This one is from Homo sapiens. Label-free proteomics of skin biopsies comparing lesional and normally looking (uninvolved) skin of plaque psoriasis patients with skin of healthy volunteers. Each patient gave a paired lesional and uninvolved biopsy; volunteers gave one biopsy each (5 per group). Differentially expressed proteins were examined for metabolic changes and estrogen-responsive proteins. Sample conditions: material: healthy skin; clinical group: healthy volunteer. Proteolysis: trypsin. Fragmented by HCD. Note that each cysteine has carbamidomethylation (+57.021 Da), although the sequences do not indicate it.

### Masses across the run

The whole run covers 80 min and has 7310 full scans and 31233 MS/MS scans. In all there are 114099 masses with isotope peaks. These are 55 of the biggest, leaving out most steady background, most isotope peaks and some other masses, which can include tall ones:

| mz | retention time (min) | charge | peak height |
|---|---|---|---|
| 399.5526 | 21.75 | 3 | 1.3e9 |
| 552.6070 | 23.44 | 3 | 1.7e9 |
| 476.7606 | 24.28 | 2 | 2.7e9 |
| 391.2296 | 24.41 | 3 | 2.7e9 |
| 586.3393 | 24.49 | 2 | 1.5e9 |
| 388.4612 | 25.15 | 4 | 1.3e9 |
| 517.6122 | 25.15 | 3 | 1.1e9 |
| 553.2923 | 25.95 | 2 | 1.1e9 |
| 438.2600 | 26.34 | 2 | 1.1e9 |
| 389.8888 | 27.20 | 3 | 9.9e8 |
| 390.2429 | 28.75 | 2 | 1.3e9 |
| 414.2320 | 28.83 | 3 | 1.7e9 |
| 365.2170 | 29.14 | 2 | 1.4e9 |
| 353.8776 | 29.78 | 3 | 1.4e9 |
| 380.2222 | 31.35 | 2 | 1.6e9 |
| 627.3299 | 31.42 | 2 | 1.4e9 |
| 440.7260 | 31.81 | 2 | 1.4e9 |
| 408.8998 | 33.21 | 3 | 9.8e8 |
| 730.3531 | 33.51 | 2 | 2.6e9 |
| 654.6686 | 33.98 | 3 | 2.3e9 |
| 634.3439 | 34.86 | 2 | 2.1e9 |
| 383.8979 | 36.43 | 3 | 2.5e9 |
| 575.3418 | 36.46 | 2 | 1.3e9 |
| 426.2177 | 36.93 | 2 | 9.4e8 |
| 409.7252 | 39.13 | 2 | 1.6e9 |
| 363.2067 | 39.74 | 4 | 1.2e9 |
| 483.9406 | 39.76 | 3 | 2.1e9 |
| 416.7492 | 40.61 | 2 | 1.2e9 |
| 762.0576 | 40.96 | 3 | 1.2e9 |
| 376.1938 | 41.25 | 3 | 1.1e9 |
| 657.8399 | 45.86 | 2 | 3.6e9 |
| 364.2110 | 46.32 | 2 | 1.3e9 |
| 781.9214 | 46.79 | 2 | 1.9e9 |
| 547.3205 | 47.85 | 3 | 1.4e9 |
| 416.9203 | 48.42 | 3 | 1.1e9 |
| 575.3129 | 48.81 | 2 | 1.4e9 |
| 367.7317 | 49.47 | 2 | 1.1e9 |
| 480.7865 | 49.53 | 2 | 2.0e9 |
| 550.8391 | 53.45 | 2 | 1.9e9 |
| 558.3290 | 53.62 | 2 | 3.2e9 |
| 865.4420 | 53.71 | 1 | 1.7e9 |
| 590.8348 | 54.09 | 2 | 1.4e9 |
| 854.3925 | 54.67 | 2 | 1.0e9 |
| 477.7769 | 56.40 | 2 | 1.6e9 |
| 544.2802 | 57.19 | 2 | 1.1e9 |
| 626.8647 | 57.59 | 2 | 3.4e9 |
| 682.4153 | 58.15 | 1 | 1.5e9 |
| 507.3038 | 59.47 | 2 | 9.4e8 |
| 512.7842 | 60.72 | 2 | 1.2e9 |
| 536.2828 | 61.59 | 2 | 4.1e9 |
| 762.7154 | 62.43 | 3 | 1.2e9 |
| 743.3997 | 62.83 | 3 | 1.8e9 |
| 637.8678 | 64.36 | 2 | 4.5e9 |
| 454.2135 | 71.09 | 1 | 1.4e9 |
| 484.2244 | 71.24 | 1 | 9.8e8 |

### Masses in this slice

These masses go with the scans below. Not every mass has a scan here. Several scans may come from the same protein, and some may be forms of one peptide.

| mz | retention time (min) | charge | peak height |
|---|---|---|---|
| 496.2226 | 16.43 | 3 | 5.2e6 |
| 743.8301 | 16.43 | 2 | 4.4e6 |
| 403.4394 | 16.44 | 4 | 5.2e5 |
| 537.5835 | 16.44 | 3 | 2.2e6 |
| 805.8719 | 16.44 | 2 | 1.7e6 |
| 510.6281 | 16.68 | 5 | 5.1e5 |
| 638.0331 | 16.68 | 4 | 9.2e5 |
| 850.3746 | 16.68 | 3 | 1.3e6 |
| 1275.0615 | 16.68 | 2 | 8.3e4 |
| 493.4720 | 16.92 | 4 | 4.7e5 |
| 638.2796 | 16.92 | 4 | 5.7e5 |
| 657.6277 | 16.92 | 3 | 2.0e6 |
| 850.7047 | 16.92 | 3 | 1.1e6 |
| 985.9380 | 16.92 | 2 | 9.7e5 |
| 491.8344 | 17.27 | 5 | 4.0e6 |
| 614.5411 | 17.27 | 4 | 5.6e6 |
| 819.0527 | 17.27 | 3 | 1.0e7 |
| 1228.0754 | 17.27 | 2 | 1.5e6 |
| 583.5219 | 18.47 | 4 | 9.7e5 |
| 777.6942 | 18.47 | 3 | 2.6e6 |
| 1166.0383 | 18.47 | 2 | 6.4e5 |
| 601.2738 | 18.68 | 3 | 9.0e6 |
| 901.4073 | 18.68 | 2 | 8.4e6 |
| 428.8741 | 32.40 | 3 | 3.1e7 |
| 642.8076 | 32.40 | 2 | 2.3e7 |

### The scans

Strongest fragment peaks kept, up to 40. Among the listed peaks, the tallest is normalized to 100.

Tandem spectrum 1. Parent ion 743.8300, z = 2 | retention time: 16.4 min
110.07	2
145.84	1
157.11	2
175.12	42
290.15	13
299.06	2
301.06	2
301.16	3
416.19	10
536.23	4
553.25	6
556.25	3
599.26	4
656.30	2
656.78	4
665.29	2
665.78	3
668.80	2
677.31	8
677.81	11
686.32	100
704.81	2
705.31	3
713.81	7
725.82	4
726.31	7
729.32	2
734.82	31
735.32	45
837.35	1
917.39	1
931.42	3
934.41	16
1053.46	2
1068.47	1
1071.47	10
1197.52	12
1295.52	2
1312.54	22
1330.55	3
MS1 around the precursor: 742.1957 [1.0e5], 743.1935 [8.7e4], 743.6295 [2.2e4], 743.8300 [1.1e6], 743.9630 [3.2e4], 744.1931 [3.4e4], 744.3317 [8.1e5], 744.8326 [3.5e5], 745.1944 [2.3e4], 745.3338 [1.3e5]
Peak annotations: 686.32 is y12++; 735.32 is parent-NH3++; 175.12 is y1; 734.82 is parent-H2O++; 1312.54 is b12; 934.41 is y8; 290.15 is y2; 1197.52 is b11; 677.81 is y12-NH3++; 1071.47 is y9; 416.19 is b4; 677.31 is y12-H2O++; 553.25 is b5; 656.78 is b12++; 599.26 is b11++; 301.16 is internal-GSR; 931.42 is b9; 556.25 is y4; 110.07 is immonium H; 1295.52 is b12-NH3; 1053.46 is y9-H2O; 157.11 is y1-H2O; 837.35 is y7; 1068.47 is b10; 917.39 is y8-NH3
Candidate peptides: {"DGSRHPGSHHEDR": "99%"}

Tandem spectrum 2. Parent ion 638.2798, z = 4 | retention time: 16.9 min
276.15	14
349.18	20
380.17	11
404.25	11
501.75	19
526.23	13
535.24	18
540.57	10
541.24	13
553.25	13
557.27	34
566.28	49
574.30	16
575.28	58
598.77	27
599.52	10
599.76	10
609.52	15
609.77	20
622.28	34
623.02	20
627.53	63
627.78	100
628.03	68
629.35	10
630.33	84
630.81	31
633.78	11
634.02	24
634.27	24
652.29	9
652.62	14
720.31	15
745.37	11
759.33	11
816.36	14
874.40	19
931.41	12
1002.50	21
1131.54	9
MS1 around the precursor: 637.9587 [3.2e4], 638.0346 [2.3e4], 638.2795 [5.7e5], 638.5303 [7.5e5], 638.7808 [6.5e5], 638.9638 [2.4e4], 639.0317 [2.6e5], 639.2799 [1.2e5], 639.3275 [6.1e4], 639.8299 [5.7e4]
Peak annotations: 622.28 is y6; 349.18 is y3; 535.24 is y5; 816.36 is y8; 541.24 is y11++; 553.25 is b5; 526.23 is b10-NH3++; 931.41 is b9; 633.78 is parent-NH3++++; 380.17 is y7++; 759.33 is y7
Candidate peptides: {"DGSRHPGSHHEDRAGHGHSADSSR with an M+1 precursor": "90%"}

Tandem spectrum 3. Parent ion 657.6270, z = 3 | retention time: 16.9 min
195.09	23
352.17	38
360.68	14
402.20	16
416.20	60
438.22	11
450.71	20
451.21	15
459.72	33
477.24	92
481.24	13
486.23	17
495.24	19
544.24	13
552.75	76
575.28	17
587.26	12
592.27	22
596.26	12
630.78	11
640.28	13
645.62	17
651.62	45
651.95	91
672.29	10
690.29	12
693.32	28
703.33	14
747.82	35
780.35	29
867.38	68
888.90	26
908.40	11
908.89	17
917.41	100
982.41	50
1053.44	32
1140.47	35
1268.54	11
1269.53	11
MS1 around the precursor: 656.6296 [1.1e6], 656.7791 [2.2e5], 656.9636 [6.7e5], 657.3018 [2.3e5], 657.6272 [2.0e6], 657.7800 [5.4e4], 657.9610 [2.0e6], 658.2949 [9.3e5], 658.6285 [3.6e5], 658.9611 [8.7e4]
Peak annotations: 917.41 is y18++; 477.24 is y5; 651.95 is parent-NH3+++; 552.75 is b10++; 867.38 is y9; 416.20 is b7++; 982.41 is y10; 651.62 is parent-H2O+++; 352.17 is b6++; 1140.47 is y12; 747.82 is b14++; 459.72 is b8++; 1053.44 is y11; 780.35 is y8; 693.32 is y7; 888.90 is y17++; 195.09 is b2; 592.27 is y6; 450.71 is b8-H2O++; 495.24 is b9++; 908.89 is y18-NH3++; 575.28 is b5; 486.23 is b9-H2O++; 451.21 is b8-NH3++; 703.33 is b6; 544.24 is b10-NH3++; 587.26 is b11-H2O++; 596.26 is b11++; 630.78 is b12-H2O++; 438.22 is b4; 1268.54 is y13; 908.40 is y18-H2O++
Candidate peptides: {"HGSRHQQSADSSTDSGTGR": "99%"}

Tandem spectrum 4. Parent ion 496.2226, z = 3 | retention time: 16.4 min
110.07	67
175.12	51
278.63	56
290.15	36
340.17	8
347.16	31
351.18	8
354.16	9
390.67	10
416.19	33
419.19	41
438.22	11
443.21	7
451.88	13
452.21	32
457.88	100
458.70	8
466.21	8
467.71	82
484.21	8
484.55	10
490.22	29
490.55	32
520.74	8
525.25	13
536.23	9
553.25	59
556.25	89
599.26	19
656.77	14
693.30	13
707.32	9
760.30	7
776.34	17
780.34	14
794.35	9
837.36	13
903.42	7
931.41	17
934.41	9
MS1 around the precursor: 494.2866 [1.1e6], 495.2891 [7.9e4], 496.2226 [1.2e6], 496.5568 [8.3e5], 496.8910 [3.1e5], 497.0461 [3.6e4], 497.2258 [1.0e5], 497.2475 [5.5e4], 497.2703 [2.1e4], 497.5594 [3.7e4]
The same neutral mass as scan 1, in a different charge state and at about the same time. The peaks in common include scan 1's b9, b11++, b12++, y1, y2, y4, y7 and y8.
Peak annotations: 457.88 is y12+++; 556.25 is y4; 467.71 is y8++; 110.07 is immonium H; 553.25 is b5; 278.63 is y4++; 175.12 is y1; 419.19 is y3; 290.15 is y2; 416.19 is b4; 490.55 is parent-NH3+++; 347.16 is y5++; 490.22 is parent-H2O+++; 599.26 is b11++; 931.41 is b9; 776.34 is b8-H2O; 780.34 is y6; 656.77 is b12++; 525.25 is a5; 837.36 is y7; 693.30 is y5; 438.22 is internal-GSRH; 390.67 is y6++; 536.23 is b5-NH3; 794.35 is b8; 354.16 is b7++; 707.32 is b7; 934.41 is y8; 458.70 is y8-H2O++; 466.21 is b9++; 903.42 is a9
Candidate peptides: {"DGSRHPGSHHEDR": "99%"}

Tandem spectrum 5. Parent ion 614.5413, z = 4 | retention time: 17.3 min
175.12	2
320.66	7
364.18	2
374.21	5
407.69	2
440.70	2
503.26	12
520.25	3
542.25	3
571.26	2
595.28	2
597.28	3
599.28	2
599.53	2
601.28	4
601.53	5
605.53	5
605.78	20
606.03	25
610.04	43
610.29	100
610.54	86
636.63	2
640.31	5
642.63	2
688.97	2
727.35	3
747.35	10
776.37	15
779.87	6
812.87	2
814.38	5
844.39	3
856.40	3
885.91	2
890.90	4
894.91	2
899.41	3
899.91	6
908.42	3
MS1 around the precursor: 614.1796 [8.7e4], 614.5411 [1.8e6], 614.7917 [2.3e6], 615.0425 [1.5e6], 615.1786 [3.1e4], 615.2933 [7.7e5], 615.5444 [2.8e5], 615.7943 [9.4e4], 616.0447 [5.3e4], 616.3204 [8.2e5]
Peak annotations: 610.29 is parent-NH3++++; 610.54 is parent-NH3++++ isotope; 610.04 is parent-H2O++++; 776.37 is y22+++; 503.26 is y4; 747.35 is y21+++; 320.66 is y5++; 779.87 is y15++; 899.91 is b18-NH3++; 640.31 is y5; 374.21 is y3; 814.38 is y7; 899.41 is b18-H2O++; 727.35 is y6; 844.39 is y16++; 520.25 is y15+++; 908.42 is b18++; 856.40 is b17-NH3++; 642.63 is y18+++; 894.91 is y17++; 812.87 is b16-NH3++; 885.91 is y17-H2O++; 175.12 is y1; 407.69 is y7++; 364.18 is y6++; 571.26 is y11++; 440.70 is b8-NH3++
Candidate peptides: {"QSGTRHTESSSRGQAASSHEQAR": "99%"}

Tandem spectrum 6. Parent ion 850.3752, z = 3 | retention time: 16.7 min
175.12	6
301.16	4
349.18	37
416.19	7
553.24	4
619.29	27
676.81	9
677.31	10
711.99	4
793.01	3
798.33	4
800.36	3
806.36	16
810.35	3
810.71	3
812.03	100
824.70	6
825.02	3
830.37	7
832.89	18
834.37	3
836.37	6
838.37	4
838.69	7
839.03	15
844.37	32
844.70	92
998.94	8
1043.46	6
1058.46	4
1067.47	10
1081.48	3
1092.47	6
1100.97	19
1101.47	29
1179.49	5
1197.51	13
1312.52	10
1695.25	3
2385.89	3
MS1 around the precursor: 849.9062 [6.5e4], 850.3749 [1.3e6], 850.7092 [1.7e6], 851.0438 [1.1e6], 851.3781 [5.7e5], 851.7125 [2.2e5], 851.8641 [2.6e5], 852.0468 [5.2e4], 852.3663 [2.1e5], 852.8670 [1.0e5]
Relative to scan 4, the neutral mass is about 1062.46 Da heavier. Shared peaks include scan 4's b4, b5 and y1. Moved by the same mass, divided by the ion's charge: that scan's y8++ to 998.94 (y19++ here), y12+++ to 812.03 (y23+++ here).
Peak annotations: 812.03 is y23+++; 844.70 is parent-NH3+++; 349.18 is y3; 844.37 is parent-H2O+++; 1101.47 is b21++ isotope; 619.29 is y12++; 1100.97 is b21++; 1197.51 is b11; 1067.47 is y20++; 1312.52 is b12; 677.31 is y13++ isotope; 676.81 is y13++; 998.94 is y19++; 416.19 is b4; 1043.46 is b20++; 1092.47 is b21-NH3++; 175.12 is y1; 1179.49 is b11-H2O; 553.24 is b5; 1058.46 is y20-H2O++; 301.16 is internal-GSR; 798.33 is y8-H2O; 1081.48 is y11
Candidate peptides: {"DGSRHPGSHHEDRAGHGHSADSSR": "90%"}

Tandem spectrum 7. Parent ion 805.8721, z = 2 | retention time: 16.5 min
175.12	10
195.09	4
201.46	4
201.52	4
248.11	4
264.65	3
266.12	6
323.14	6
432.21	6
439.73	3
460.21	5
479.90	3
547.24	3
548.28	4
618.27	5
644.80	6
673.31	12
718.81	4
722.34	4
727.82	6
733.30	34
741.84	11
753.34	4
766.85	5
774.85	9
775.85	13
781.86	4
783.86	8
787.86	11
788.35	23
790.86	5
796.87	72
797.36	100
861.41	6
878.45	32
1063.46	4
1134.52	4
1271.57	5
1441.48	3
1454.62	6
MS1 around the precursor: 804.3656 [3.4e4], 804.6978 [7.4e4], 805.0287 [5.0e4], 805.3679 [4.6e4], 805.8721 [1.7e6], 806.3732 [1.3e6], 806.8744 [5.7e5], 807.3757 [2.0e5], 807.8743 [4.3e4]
Peak annotations: 797.36 is parent-NH3++; 796.87 is parent-H2O++; 733.30 is b8; 878.45 is y8; 673.31 is y13++; 741.84 is y14++; 175.12 is y1; 266.12 is b3; 861.41 is y8-NH3; 644.80 is y12++; 432.21 is a5; 323.14 is b4; 460.21 is b5; 618.27 is b7; 1271.57 is y12-NH3; 195.09 is internal-GH; 1063.46 is b11; 248.11 is b3-H2O; 1134.52 is y11-NH3; 718.81 is b15++; 548.28 is y5; 439.73 is y8++; 547.24 is b6
Candidate peptides: {"AGHGHSADSSRQSGTR": "99%"}

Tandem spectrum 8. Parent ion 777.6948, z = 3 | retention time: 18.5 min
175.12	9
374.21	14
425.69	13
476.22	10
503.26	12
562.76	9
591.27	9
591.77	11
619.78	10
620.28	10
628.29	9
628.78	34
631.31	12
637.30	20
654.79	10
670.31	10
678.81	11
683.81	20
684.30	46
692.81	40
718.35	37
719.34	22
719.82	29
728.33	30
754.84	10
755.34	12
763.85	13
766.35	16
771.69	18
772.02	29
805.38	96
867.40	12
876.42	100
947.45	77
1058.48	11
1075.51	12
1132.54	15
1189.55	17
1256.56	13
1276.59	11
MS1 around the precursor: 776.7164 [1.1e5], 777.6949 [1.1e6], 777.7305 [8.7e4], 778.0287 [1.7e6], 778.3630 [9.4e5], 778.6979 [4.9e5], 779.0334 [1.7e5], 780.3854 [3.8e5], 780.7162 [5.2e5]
Peak annotations: 876.42 is y8; 805.38 is y7; 947.45 is y9; 684.30 is b14-NH3++; 692.81 is b14++; 718.35 is y6; 628.78 is b13++; 728.33 is b15++; 772.02 is parent-NH3+++; 719.82 is b15-NH3++; 683.81 is b14-H2O++; 771.69 is parent-H2O+++; 1189.55 is y12; 1132.54 is y11; 374.21 is y3; 763.85 is b16++; 1256.56 is b13; 425.69 is b8-NH3++; 1075.51 is y10; 755.34 is b16-NH3++; 503.26 is y4; 867.40 is b8; 631.31 is y5; 1058.48 is y21++; 1276.59 is y13; 591.77 is b12-H2O++ isotope; 620.28 is b13-NH3++; 476.22 is b9-NH3++; 754.84 is b16-H2O++; 619.78 is b13-H2O++; 591.27 is b12-H2O++; 562.76 is b11-H2O++; 175.12 is y1
Candidate peptides: {"QSGTRHAETSSGGQAASSQEQAR": "99%"}

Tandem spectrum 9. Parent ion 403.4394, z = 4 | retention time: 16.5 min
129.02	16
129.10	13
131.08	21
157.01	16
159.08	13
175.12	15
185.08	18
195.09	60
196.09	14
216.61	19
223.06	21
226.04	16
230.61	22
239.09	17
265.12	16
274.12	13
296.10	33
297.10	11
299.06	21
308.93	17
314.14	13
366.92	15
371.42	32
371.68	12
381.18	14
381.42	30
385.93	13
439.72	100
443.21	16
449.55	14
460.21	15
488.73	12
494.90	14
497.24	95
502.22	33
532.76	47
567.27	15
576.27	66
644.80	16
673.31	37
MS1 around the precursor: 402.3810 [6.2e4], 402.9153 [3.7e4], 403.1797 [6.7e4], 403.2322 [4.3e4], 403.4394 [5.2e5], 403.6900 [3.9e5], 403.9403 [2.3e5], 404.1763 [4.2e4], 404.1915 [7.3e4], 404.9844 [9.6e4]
The same neutral mass as scan 7, at another charge and at about the same time. The peaks in common include scan 7's b5, y1, y8++, y12++ and y13++.
Peak annotations: 439.72 is y8++; 497.24 is y9++; 576.27 is y11++; 195.09 is internal-GH; 532.76 is y10++; 673.31 is y13++; 371.42 is y14++++; 230.61 is b5++; 131.08 is internal-SA-CO; 265.12 is b6-H2O++; 644.80 is y12++; 460.21 is b5; 567.27 is y11-H2O++; 175.12 is y1; 494.90 is y14+++; 159.08 is internal-SA; 274.12 is b6++; 371.68 is y14++++ isotope; 488.73 is y9-NH3++
Candidate peptides: {"AGHGHSADSSRQSGTR": "99%"}

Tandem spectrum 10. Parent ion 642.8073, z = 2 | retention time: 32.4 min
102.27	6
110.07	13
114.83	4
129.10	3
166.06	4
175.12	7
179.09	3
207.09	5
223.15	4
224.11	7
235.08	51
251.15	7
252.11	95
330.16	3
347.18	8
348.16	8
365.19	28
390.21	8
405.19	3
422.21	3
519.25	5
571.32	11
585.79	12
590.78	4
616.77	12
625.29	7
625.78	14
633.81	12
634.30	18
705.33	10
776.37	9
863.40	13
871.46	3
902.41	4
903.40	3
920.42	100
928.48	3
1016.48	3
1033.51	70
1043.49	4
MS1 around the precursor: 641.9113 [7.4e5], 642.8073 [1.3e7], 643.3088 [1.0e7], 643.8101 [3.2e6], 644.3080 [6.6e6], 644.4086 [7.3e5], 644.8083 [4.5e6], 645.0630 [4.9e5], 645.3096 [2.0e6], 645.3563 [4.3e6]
Peak annotations: 920.42 is y8; 252.11 is b2; 1033.51 is y9; 235.08 is b2-NH3; 365.19 is b3; 634.30 is parent-NH3++; 863.40 is y7; 110.07 is immonium H; 585.79 is y10++; 705.33 is y5; 776.37 is y6; 348.16 is b3-NH3; 347.18 is b3-H2O; 390.21 is y3; 224.11 is a2; 175.12 is y1; 251.15 is internal-HL; 519.25 is y4; 223.15 is internal-HL-CO; 902.41 is y8-H2O; 1016.48 is y9-NH3; 405.19 is b4-NH3; 422.21 is b4
Candidate peptides: {"NHLGSAWEQSR": "99%"}

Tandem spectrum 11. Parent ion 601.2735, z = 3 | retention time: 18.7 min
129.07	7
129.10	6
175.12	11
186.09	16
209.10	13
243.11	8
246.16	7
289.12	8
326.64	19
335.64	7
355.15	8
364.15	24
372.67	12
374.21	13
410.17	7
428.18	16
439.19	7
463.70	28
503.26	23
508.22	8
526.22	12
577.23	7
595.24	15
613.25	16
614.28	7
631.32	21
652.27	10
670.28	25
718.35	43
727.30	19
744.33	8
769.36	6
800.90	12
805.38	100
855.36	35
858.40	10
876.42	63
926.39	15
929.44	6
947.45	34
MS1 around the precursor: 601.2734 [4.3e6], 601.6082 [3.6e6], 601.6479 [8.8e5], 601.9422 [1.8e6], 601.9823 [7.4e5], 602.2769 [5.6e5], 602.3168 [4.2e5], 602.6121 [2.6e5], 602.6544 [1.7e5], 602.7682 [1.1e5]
Compared with scan 8, the neutral mass is about 529.26 Da lighter. Shared peaks include that scan's y1, y3, y4, y5, y6, y7, y8 and y9. Moved by the same mass, divided by the ion's charge: scan 8's b13 to 727.30 (b8 here), b13++ to 364.15 (b8++ here), b14++ to 428.18 (b9++ here), b15++ to 463.70 (b10++ here).
Peak annotations: 805.38 is y7; 876.42 is y8; 718.35 is y6; 855.36 is b9; 947.45 is y9; 463.70 is b10++; 670.28 is b7; 364.15 is b8++; 503.26 is y4; 631.32 is y5; 326.64 is b7-H2O++; 727.30 is b8; 428.18 is b9++; 613.25 is b6; 186.09 is internal-GQ; 926.39 is b10; 595.24 is b6-H2O; 374.21 is y3; 209.10 is b2; 526.22 is b5; 175.12 is y1; 858.40 is y8-H2O; 652.27 is b7-H2O; 243.11 is internal-GGQ; 508.22 is b5-H2O; 355.15 is b8-H2O++; 439.19 is b4; 335.64 is b7++; 246.16 is y2; 929.44 is y9-H2O
Candidate peptides: {"HAETSSGGQAASSQEQAR": "99%"}

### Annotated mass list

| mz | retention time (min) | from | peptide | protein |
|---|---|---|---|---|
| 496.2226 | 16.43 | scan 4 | DGSRHPGSHHEDR | FLG |
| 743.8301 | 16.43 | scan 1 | DGSRHPGSHHEDR | FLG |
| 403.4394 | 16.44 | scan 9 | AGHGHSADSSRQSGTR | FLG |
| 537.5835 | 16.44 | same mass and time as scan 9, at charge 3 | AGHGHSADSSRQSGTR | FLG |
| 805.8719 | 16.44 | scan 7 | AGHGHSADSSRQSGTR | FLG |
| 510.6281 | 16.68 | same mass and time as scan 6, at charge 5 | DGSRHPGSHHEDRAGHGHSADSSR | FLG |
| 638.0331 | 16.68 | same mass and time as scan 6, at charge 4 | DGSRHPGSHHEDRAGHGHSADSSR | FLG |
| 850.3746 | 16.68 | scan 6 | DGSRHPGSHHEDRAGHGHSADSSR | FLG |
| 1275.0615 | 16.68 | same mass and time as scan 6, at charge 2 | DGSRHPGSHHEDRAGHGHSADSSR | FLG |
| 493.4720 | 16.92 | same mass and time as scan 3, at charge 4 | HGSRHQQSADSSTDSGTGR | FLG |
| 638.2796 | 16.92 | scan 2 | DGSRHPGSHHEDRAGHGHSADSSR with an M+1 precursor | FLG |
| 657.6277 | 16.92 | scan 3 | HGSRHQQSADSSTDSGTGR | FLG |
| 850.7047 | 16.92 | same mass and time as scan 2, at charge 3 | DGSRHPGSHHEDRAGHGHSADSSR with an M+1 precursor | FLG |
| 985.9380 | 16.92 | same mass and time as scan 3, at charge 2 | HGSRHQQSADSSTDSGTGR | FLG |
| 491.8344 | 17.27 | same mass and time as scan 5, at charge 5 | QSGTRHTESSSRGQAASSHEQAR | FLG |
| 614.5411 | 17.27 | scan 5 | QSGTRHTESSSRGQAASSHEQAR | FLG |
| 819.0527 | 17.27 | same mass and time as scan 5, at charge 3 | QSGTRHTESSSRGQAASSHEQAR | FLG |
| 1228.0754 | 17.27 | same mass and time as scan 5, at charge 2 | QSGTRHTESSSRGQAASSHEQAR | FLG |
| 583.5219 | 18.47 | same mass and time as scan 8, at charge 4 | QSGTRHAETSSGGQAASSQEQAR | FLG |
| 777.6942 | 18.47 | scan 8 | QSGTRHAETSSGGQAASSQEQAR | FLG |
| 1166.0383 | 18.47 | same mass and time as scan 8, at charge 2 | QSGTRHAETSSGGQAASSQEQAR | FLG |
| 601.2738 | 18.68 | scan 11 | HAETSSGGQAASSQEQAR | FLG |
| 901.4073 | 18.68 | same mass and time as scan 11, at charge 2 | HAETSSGGQAASSQEQAR | FLG |
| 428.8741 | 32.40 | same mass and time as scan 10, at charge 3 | NHLGSAWEQSR | FLG |
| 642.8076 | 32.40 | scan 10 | NHLGSAWEQSR | FLG |

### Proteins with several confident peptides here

- Scans 1, 2, 3, 4, 5, 6, 7, 8, 9, 10 and 11: 8 peptides of Filaggrin (FLG, P20930). These scans cover residues 1652-1674, 1681-1699 and 1941-1998 of its 4061 residues.